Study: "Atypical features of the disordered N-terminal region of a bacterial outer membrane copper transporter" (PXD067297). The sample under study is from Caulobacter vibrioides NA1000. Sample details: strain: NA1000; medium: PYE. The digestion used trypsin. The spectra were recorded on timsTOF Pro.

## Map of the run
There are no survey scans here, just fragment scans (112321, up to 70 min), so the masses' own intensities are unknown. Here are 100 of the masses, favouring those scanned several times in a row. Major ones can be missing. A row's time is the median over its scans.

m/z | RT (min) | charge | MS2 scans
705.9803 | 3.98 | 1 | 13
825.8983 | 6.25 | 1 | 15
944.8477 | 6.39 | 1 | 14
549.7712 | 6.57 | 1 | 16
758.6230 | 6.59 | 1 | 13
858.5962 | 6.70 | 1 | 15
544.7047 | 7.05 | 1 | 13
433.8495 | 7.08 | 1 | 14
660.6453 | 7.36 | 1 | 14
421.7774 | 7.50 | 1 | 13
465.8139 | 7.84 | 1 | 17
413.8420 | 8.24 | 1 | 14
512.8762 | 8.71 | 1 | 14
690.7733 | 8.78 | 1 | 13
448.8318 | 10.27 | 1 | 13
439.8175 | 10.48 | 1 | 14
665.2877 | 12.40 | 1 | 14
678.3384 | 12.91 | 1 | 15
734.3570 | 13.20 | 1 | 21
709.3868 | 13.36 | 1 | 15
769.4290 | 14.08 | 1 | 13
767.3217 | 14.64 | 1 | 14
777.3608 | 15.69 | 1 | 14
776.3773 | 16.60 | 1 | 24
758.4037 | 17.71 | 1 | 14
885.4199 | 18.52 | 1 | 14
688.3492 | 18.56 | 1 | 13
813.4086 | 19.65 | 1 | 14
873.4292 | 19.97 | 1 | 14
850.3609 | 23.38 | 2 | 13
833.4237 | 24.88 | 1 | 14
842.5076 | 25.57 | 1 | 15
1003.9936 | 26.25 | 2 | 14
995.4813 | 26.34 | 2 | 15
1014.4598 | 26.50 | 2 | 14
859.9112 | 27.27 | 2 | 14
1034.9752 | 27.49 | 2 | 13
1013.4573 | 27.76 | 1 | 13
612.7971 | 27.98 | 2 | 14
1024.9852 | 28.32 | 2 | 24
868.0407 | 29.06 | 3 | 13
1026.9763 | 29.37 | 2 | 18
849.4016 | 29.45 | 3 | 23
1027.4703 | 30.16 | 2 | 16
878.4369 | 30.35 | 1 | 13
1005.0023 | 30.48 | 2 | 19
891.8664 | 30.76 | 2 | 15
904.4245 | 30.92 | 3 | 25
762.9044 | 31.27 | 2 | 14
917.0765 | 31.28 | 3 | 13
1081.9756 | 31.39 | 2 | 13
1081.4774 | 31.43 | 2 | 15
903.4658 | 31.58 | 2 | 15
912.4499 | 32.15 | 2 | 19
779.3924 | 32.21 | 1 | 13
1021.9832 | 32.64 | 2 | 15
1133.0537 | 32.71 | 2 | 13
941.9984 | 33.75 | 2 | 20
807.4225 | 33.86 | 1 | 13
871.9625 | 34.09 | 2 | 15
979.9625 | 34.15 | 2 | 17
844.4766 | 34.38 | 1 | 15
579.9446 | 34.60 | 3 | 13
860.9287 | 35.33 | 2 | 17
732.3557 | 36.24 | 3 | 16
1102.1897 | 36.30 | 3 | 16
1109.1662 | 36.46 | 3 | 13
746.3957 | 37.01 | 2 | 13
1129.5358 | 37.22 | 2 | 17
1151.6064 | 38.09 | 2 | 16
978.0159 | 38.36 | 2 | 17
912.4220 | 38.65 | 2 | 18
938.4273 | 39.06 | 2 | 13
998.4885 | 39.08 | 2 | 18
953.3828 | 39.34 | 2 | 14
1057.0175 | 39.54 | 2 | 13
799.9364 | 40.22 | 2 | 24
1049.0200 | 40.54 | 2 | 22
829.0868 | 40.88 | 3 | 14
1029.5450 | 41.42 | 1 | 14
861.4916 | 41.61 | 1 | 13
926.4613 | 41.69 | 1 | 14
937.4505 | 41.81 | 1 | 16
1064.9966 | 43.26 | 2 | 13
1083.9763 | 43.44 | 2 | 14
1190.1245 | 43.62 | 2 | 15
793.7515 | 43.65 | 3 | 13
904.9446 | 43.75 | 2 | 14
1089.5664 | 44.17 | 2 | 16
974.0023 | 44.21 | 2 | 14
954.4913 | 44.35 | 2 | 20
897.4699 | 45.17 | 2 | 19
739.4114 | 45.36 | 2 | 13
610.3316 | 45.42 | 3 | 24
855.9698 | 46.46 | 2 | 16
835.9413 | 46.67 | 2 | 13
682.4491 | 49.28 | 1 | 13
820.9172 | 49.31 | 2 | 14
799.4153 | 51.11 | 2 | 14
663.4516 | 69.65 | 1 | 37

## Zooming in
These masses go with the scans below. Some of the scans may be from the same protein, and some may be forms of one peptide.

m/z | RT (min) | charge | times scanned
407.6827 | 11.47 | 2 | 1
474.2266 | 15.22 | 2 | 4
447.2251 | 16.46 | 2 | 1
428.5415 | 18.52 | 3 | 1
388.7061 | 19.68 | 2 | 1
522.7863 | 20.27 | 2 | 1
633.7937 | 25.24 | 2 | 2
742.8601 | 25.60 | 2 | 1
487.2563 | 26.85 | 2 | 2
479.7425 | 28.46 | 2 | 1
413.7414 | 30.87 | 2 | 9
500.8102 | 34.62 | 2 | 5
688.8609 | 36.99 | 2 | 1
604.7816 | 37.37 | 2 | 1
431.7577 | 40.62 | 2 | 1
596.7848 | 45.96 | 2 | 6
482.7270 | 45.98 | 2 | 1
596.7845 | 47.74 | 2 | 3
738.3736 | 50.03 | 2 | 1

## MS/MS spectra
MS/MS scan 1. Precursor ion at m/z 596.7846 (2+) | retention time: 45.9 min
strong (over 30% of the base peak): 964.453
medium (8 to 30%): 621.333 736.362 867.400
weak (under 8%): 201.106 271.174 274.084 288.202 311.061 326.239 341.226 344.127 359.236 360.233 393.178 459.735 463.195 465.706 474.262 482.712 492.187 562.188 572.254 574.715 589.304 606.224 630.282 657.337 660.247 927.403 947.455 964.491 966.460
Assignment: DLPMDFDALR (confidence 0.99)
Source protein: NADH-quinone oxidoreductase subunit F (nuoF, A0A0H3C9B9)
Labelled peaks:
m/z 288.202: y2
m/z 359.236: y3
m/z 474.262: y4
m/z 621.333: y5
m/z 736.362: y6
m/z 867.400: y7
m/z 964.453: y8
m/z 271.174: y2-NH3
m/z 341.226: y3-H2O
m/z 344.127: internal-PMD
m/z 606.224: internal-PMDFD

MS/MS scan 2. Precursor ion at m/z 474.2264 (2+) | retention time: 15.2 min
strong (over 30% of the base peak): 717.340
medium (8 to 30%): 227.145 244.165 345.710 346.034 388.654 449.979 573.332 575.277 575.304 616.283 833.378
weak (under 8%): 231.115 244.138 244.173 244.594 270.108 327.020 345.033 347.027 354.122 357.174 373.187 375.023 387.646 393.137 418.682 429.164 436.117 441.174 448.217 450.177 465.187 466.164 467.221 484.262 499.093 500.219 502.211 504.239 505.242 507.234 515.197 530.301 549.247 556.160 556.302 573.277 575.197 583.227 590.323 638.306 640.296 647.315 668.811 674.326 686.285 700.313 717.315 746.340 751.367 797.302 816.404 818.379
Assignment: MVTGEADPK (confidence 0.98)
Source protein: NADH-quinone oxidoreductase subunit F (nuoF, A0A0H3C9B9)
Labelled peaks:
m/z 244.165: y2
m/z 616.283: y6
m/z 717.340: y7
m/z 816.404: y8
m/z 231.115: b2
m/z 700.313: y7-NH3
m/z 500.219: b5-H2O
m/z 686.285: b7-H2O

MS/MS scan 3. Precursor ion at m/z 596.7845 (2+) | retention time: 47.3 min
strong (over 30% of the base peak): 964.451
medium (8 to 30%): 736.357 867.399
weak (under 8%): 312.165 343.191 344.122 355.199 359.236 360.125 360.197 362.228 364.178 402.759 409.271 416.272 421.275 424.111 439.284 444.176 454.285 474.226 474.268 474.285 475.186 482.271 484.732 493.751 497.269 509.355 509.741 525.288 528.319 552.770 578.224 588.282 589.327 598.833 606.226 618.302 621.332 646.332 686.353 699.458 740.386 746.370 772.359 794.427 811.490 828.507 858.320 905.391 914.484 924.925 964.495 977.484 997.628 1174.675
Same precursor as scan 1. The peaks in common include that scan's y3, y4, y5, y6, y7 and y8.
Assignment: DLPMDFDALR (confidence 0.99)
Source protein: NADH-quinone oxidoreductase subunit F (nuoF, A0A0H3C9B9)
Labelled peaks:
m/z 359.236: y3
m/z 474.268: y4
m/z 621.332: y5
m/z 736.357: y6
m/z 867.399: y7
m/z 964.451: y8

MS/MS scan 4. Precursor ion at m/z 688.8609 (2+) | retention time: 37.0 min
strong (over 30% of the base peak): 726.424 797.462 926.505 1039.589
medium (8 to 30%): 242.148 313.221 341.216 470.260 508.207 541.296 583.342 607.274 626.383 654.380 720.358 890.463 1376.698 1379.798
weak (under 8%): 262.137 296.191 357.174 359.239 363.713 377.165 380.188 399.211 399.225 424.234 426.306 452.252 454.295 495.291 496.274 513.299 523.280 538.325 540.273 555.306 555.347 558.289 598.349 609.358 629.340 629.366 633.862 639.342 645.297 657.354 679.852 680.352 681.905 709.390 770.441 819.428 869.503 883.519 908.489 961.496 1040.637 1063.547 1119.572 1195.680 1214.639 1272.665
Assignment: SGLGTAAVIVMDKD (confidence 0.99)
Source protein: NADH-quinone oxidoreductase subunit F (nuoF, A0A0H3C9B9)
Labelled peaks:
m/z 262.137: y2
m/z 377.165: y3
m/z 508.207: y4
m/z 607.274: y5
m/z 720.358: y6
m/z 819.428: y7
m/z 890.463: y8
m/z 961.496: y9
m/z 1119.572: y11
m/z 558.289: b7
m/z 657.354: b8
m/z 770.441: b9
m/z 869.503: b10
m/z 1214.639: y12-H2O
m/z 1272.665: y13-NH3
m/z 540.273: b7-H2O
m/z 639.342: b8-H2O
m/z 679.852: prec-H2O^2
m/z 680.352: prec-NH3^2
m/z 1376.698: prec

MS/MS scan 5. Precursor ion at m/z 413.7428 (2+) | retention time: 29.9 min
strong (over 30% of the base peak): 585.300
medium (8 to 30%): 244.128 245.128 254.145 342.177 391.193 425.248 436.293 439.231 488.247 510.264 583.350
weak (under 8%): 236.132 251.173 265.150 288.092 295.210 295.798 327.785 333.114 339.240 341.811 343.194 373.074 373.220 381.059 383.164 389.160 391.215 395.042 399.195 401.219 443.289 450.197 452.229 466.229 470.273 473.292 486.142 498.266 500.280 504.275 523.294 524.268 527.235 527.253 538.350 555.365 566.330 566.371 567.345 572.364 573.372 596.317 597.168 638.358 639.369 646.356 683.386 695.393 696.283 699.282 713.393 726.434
Assignment: LKPPFPAG (confidence 0.98)
Source protein: NADH-quinone oxidoreductase subunit F (nuoF, A0A0H3C9B9)
Labelled peaks:
m/z 244.128: y3
m/z 391.193: y4
m/z 488.247: y5
m/z 585.300: y6
m/z 713.393: y7
m/z 339.240: b3
m/z 436.293: b4
m/z 583.350: b5
m/z 566.330: b5-NH3
m/z 555.365: a5
m/z 342.177: internal-PPF
m/z 439.231: internal-PPFP
m/z 470.273: internal-KPPF
m/z 510.264: internal-PPFPA

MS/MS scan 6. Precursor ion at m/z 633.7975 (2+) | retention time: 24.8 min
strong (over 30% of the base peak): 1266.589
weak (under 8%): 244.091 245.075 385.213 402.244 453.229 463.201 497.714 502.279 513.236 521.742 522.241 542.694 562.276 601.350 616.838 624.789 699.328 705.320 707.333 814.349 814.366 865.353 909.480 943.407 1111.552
Assignment: [Gln->pyro-Glu]-QLVEDHC[Carbamidomethyl]GGIR (confidence 0.99)
Source protein: NADH-quinone oxidoreductase subunit F (nuoF, A0A0H3C9B9)
Labelled peaks:
m/z 402.244: y4
m/z 562.276: y5
m/z 699.328: y6
m/z 814.366: y7
m/z 943.407: y8
m/z 521.742: y9^2
m/z 453.229: b4
m/z 705.320: b6
m/z 865.353: b7
m/z 385.213: y4-NH3
m/z 463.201: y8-H2O^2
m/z 513.236: y9-NH3^2
m/z 624.789: prec-H2O^2
m/z 1266.589: prec
m/z 522.241: y9^2 M+1

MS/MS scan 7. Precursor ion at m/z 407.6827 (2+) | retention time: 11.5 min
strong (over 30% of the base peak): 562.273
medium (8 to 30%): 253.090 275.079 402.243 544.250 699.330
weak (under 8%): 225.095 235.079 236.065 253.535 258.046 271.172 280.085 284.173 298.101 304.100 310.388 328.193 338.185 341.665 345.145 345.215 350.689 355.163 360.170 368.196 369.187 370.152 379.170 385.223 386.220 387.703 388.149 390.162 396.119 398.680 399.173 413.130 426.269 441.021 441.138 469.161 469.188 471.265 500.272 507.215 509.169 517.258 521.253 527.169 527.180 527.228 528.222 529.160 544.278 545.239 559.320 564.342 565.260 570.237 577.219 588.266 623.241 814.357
Relative to scan 6, this peptide measures about 452.23 Da lighter. Shared peaks include that scan's y4, y5 and y6. Moved by the same mass: scan 6's b6 to 253.090 (b2 here), b7 to 413.130 (b3 here).
Assignment: DHC[Carbamidomethyl]GGIR (confidence 0.95)
Source protein: NADH-quinone oxidoreductase subunit F (nuoF, A0A0H3C9B9)
Labelled peaks:
m/z 345.215: y3
m/z 402.243: y4
m/z 562.273: y5
m/z 699.330: y6
m/z 253.090: b2
m/z 413.130: b3
m/z 527.169: b5
m/z 271.172: y2-NH3
m/z 328.193: y3-NH3
m/z 385.223: y4-NH3
m/z 545.239: y5-NH3
m/z 341.665: y6-NH3^2
m/z 235.079: b2-H2O
m/z 225.095: a2
m/z 398.680: prec-H2O^2
m/z 399.173: prec-NH3^2
m/z 814.357: prec
m/z 275.079: internal-C[Carbamidomethyl]GG

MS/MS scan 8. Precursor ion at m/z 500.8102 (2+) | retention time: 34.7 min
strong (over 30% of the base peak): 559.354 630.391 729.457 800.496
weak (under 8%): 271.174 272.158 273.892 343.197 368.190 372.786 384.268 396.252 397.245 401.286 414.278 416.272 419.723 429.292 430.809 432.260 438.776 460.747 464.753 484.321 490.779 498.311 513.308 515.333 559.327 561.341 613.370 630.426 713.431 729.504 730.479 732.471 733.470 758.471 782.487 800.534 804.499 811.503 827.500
Assignment: SIAVAGTILR (confidence 0.99)
Source protein: NADH-quinone oxidoreductase subunit F (nuoF, A0A0H3C9B9)
Labelled peaks:
m/z 401.286: y3
m/z 559.354: y5
m/z 630.391: y6
m/z 729.457: y7
m/z 800.496: y8
m/z 272.158: b3
m/z 271.174: y2-NH3
m/z 484.321: y4-H2O
m/z 613.370: y6-NH3
m/z 782.487: y8-H2O
m/z 343.197: internal-AGTI

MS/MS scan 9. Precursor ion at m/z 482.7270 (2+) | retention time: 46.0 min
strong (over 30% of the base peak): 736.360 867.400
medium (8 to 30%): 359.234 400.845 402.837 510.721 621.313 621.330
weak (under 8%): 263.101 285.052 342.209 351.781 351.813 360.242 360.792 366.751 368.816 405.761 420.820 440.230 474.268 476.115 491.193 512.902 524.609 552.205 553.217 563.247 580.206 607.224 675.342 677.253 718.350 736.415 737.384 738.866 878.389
Compared with scan 3, the neutral mass is about 228.12 Da lighter. Recurring here: that scan's y3, y4, y5, y6 and y7.
Assignment: PMDFDALR (confidence 0.99)
Source protein: NADH-quinone oxidoreductase subunit F (nuoF, A0A0H3C9B9)
Labelled peaks:
m/z 359.234: y3
m/z 474.268: y4
m/z 621.330: y5
m/z 736.360: y6
m/z 867.400: y7
m/z 491.193: b4
m/z 677.253: b6
m/z 342.209: y3-NH3
m/z 718.350: y6-H2O
m/z 263.101: internal-DF

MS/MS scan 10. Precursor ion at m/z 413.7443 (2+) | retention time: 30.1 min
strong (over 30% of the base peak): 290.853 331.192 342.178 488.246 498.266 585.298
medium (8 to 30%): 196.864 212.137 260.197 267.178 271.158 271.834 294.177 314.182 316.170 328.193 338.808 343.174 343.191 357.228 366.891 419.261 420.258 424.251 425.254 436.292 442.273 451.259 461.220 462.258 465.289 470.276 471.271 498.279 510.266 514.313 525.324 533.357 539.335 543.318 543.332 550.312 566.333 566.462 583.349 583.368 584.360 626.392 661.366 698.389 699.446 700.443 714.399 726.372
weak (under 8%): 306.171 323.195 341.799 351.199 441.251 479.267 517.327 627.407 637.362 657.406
Same precursor as scan 5 and at about the same time. Shared peaks include that scan's b4, y5 and y6.
Assignment: LKPPFPAG (confidence 0.95)
Source protein: NADH-quinone oxidoreductase subunit F (nuoF, A0A0H3C9B9)
Labelled peaks:
m/z 488.246: y5
m/z 585.298: y6
m/z 436.292: b4
m/z 583.368: b5
m/z 419.261: b4-NH3
m/z 566.333: b5-NH3

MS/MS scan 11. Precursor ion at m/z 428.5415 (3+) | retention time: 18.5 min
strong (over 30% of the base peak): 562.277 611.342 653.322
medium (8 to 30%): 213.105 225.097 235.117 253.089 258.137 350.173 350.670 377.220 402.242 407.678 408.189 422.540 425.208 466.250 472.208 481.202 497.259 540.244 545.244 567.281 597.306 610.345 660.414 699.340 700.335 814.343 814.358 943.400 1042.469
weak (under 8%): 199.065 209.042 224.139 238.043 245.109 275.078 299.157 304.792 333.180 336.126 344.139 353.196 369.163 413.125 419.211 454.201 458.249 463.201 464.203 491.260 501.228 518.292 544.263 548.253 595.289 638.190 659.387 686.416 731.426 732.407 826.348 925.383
Compared with scan 6, this peptide measures about 17.02 Da heavier. Recurring here: that scan's y4, y5, y6, y7 and y8.
Assignment: QLVEDHC[Carbamidomethyl]GGIR (confidence 0.99)
Source protein: NADH-quinone oxidoreductase subunit F (nuoF, A0A0H3C9B9)
Labelled peaks:
m/z 402.242: y4
m/z 562.277: y5
m/z 699.340: y6
m/z 350.173: y6^2
m/z 814.358: y7
m/z 407.678: y7^2
m/z 943.400: y8
m/z 472.208: y8^2
m/z 1042.469: y9
m/z 545.244: y5-NH3
m/z 925.383: y8-H2O
m/z 463.201: y8-H2O^2
m/z 224.139: b2-H2O
m/z 567.281: b5-H2O
m/z 422.540: prec-H2O^3
m/z 275.078: internal-C[Carbamidomethyl]GG
m/z 413.125: internal-DHC[Carbamidomethyl]
m/z 481.202: internal-VEDH

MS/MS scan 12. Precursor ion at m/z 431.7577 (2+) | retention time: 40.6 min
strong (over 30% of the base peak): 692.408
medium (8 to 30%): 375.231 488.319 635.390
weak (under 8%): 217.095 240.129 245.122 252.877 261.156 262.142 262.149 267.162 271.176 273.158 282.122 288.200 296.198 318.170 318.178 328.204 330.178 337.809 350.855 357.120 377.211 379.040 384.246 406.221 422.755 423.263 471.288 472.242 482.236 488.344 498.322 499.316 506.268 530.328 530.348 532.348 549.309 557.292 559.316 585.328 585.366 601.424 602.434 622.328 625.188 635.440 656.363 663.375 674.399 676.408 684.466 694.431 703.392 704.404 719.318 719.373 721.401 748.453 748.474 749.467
Assignment: GLGFLISR (confidence 0.99)
Source protein: DUF883 domain-containing protein (CCNA_03579, A0A0H3CDR1)
Labelled peaks:
m/z 262.149: y2
m/z 375.231: y3
m/z 488.319: y4
m/z 635.390: y5
m/z 692.408: y6
m/z 245.122: y2-NH3
m/z 471.288: y4-NH3
m/z 674.399: y6-H2O
m/z 422.755: prec-H2O^2
m/z 318.178: internal-LGF

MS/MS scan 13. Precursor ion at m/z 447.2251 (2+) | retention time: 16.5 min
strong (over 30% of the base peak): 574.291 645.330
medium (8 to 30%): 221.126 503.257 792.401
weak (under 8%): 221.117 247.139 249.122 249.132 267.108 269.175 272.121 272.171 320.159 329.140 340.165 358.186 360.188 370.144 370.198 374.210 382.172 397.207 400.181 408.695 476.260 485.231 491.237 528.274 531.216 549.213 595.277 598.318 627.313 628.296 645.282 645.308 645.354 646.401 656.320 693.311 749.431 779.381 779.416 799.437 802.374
Assignment: TFAAEQAR (confidence 0.99)
Source protein: DUF883 domain-containing protein (CCNA_03579, A0A0H3CDR1)
Labelled peaks:
m/z 374.210: y3
m/z 503.257: y4
m/z 574.291: y5
m/z 645.330: y6
m/z 792.401: y7
m/z 249.122: b2
m/z 320.159: b3
m/z 627.313: y6-H2O
m/z 628.296: y6-NH3
m/z 221.126: a2
m/z 272.121: internal-AAE
m/z 400.181: internal-AAEQ

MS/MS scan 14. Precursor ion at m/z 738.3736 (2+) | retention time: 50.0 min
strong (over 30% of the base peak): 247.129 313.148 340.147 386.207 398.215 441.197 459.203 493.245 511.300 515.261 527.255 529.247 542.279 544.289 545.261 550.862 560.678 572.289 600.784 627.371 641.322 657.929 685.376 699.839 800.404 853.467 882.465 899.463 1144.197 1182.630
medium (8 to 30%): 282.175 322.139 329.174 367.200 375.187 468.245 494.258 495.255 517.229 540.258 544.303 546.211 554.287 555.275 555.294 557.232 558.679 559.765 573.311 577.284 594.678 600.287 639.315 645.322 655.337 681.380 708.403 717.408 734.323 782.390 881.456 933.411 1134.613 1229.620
Assignment: EIDTLLDVTTQVE (confidence 0.99)
Source protein: NADH-quinone oxidoreductase subunit F (nuoF, A0A0H3C9B9)
Labelled peaks:
m/z 247.129: y2
m/z 375.187: y3
m/z 577.284: y5
m/z 459.203: b4
m/z 572.289: b5
m/z 685.376: b6
m/z 800.404: b7
m/z 899.463: b8
m/z 1229.620: b11
m/z 340.147: b3-H2O
m/z 441.197: b4-H2O
m/z 554.287: b5-H2O
m/z 782.390: b7-H2O
m/z 881.456: b8-H2O

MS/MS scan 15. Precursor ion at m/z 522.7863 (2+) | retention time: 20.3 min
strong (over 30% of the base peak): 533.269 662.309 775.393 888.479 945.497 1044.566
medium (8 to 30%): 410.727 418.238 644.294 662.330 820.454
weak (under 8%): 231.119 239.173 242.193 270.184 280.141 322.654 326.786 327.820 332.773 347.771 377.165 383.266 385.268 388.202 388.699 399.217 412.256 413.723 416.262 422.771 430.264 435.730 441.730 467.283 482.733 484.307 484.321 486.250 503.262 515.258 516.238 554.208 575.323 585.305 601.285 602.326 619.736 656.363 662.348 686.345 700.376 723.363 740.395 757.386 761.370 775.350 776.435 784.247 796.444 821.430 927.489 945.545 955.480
Assignment: VGILEDKDR (confidence 0.99)
Source protein: NADH-quinone oxidoreductase subunit F (nuoF, A0A0H3C9B9)
Labelled peaks:
m/z 418.238: y3
m/z 533.269: y4
m/z 662.309: y5
m/z 775.393: y6
m/z 388.202: y6^2
m/z 888.479: y7
m/z 945.497: y8
m/z 270.184: b3
m/z 383.266: b4
m/z 435.730: b8^2
m/z 515.258: y4-H2O
m/z 516.238: y4-NH3
m/z 644.294: y5-H2O
m/z 322.654: y5-H2O^2
m/z 757.386: y6-H2O
m/z 927.489: y8-H2O
m/z 1044.566: prec

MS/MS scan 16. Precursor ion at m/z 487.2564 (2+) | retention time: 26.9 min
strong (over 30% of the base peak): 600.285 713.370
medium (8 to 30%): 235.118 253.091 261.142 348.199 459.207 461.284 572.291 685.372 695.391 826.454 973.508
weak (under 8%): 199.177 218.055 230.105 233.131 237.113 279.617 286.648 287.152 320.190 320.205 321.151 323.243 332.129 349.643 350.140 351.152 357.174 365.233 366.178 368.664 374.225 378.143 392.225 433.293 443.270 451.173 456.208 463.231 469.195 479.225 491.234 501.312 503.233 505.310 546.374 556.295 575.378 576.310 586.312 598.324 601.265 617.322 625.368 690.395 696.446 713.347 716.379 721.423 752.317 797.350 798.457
Assignment: HDPHLLIE (confidence 0.95)
Source protein: NADH-quinone oxidoreductase subunit F (nuoF, A0A0H3C9B9)
Labelled peaks:
m/z 261.142: y2
m/z 374.225: y3
m/z 721.423: y6
m/z 253.091: b2
m/z 350.140: b3
m/z 600.285: b5
m/z 713.370: b6
m/z 826.454: b7
m/z 332.129: b3-H2O
m/z 469.195: b4-H2O
m/z 572.291: a5
m/z 685.372: a6
m/z 798.457: a7
m/z 973.508: prec
m/z 235.118: internal-PH
m/z 348.199: internal-PHL
m/z 461.284: internal-PHLL

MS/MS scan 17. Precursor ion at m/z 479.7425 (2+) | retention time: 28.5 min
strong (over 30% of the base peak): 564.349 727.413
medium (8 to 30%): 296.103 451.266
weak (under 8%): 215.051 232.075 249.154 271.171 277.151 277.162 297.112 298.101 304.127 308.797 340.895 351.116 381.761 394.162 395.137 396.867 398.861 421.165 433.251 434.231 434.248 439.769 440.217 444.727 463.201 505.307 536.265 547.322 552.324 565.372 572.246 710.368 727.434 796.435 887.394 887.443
Assignment: AC[Carbamidomethyl]YIYIR (confidence 0.98)
Source protein: NADH-quinone oxidoreductase subunit F (nuoF, A0A0H3C9B9)
Labelled peaks:
m/z 451.266: y3
m/z 564.349: y4
m/z 727.413: y5
m/z 887.443: y6
m/z 232.075: b2
m/z 395.137: b3
m/z 547.322: y4-NH3
m/z 440.217: internal-YIY

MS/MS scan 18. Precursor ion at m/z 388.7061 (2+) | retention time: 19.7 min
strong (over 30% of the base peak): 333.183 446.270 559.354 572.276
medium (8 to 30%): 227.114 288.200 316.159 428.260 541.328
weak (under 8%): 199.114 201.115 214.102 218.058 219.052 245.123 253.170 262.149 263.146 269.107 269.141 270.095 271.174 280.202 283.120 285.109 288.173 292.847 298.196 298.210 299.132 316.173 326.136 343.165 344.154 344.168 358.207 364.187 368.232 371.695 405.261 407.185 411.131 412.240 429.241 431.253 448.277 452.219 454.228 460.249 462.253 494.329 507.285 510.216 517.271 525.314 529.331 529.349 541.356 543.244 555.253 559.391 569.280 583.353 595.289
Assignment: GC[Carbamidomethyl]LIASR (confidence 0.95)
Source protein: NADH-quinone oxidoreductase subunit F (nuoF, A0A0H3C9B9)
Labelled peaks:
m/z 262.149: y2
m/z 333.183: y3
m/z 446.270: y4
m/z 559.354: y5
m/z 218.058: b2
m/z 245.123: y2-NH3
m/z 316.159: y3-NH3
m/z 428.260: y4-H2O
m/z 429.241: y4-NH3
m/z 271.174: y5-H2O^2
m/z 298.210: internal-LIA

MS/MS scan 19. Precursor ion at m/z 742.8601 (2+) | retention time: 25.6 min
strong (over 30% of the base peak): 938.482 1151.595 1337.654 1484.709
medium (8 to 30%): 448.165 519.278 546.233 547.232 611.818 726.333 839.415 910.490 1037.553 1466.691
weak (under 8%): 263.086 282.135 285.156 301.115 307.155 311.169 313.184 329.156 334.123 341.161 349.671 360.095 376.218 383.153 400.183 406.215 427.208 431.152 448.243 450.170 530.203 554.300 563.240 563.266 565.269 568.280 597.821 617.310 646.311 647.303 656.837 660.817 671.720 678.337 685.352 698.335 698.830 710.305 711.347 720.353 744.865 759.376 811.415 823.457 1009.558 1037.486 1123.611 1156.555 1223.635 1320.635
Assignment: DGRPHYLVVNADE (confidence 0.99)
Source protein: NADH-quinone oxidoreductase subunit F (nuoF, A0A0H3C9B9)
Labelled peaks:
m/z 263.086: y2
m/z 334.123: y3
m/z 448.165: y4
m/z 547.232: y5
m/z 646.311: y6
m/z 759.376: y7
m/z 1156.555: y10
m/z 656.837: y11^2
m/z 685.352: y12^2
m/z 329.156: b3
m/z 563.266: b5
m/z 726.333: b6
m/z 839.415: b7
m/z 938.482: b8
m/z 1037.553: b9
m/z 519.278: b9^2
m/z 1151.595: b10
m/z 611.818: b11^2
m/z 1337.654: b12
m/z 530.203: y5-NH3
m/z 546.233: b5-NH3
m/z 1320.635: b12-NH3
m/z 660.817: b12-NH3^2
m/z 698.335: a6
m/z 811.415: a7
m/z 910.490: a8
m/z 1009.558: a9
m/z 1484.709: prec
m/z 285.156: internal-VNA
m/z 301.115: internal-NAD
m/z 313.184: internal-VVN
m/z 400.183: internal-VNAD
m/z 448.243: internal-GRPH

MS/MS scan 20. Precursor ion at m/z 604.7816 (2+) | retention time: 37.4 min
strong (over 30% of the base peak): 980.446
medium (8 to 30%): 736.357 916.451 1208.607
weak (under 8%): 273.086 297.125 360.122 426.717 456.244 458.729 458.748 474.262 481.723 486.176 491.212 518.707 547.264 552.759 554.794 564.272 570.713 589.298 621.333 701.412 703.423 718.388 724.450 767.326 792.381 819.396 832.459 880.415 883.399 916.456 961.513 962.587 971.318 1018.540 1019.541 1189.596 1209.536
Against scan 1, the neutral mass is about 15.99 Da heavier. Shared peaks include that scan's y4, y5 and y6. Moved by the same mass: scan 1's y7 to 883.399, y8 to 980.446.
Assignment: DLPM[Oxidation]DFDALR (confidence 0.99)
Source protein: NADH-quinone oxidoreductase subunit F (nuoF, A0A0H3C9B9)
Labelled peaks:
m/z 474.262: y4
m/z 621.333: y5
m/z 736.357: y6
m/z 883.399: y7
m/z 980.446: y8
m/z 547.264: y9^2
m/z 819.396: y7-CH4SO
m/z 916.451: y8-CH4SO
m/z 481.723: y8-H2O^2
m/z 360.122: internal-PM[Oxidation]D

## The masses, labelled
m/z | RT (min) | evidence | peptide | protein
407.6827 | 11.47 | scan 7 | DHC[Carbamidomethyl]GGIR | nuoF
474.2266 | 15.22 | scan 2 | MVTGEADPK | nuoF
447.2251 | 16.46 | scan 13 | TFAAEQAR | DUF883 domain-containing protein (A0A0H3CDR1)
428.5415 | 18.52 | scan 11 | QLVEDHC[Carbamidomethyl]GGIR | nuoF
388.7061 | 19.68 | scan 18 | GC[Carbamidomethyl]LIASR | nuoF
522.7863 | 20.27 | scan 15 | VGILEDKDR | nuoF
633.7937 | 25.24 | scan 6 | [Gln->pyro-Glu]-QLVEDHC[Carbamidomethyl]GGIR | nuoF
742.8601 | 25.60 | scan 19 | DGRPHYLVVNADE | nuoF
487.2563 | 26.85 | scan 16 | HDPHLLIE | nuoF
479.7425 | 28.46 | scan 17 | AC[Carbamidomethyl]YIYIR | nuoF
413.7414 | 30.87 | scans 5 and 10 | LKPPFPAG | nuoF
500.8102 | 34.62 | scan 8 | SIAVAGTILR | nuoF
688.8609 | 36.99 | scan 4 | SGLGTAAVIVMDKD | nuoF
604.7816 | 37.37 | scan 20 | DLPM[Oxidation]DFDALR | nuoF
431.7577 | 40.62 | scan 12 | GLGFLISR | DUF883 domain-containing protein (A0A0H3CDR1)
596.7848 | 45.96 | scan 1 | DLPMDFDALR | nuoF
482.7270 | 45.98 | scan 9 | PMDFDALR | nuoF
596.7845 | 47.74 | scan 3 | DLPMDFDALR | nuoF
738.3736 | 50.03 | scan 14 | EIDTLLDVTTQVE | nuoF

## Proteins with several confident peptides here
- Scans 1, 2, 3, 4, 5, 6, 7, 8, 9, 10, 11, 14, 15, 16, 17, 18, 19 and 20: 14 peptides of NADH-quinone oxidoreductase subunit F (nuoF, A0A0H3C9B9). These scans cover residues 2-10, 78-90, 104-118, 124-130, 195-202, 217-226, 268-278, 304-313, 317-330 and 369-390 of its 439 residues.
- Scans 12 and 13: 2 peptides of DUF883 domain-containing protein (CCNA_03579, A0A0H3CDR1). These scans cover residues 50-57 and 91-98 of its 102 residues.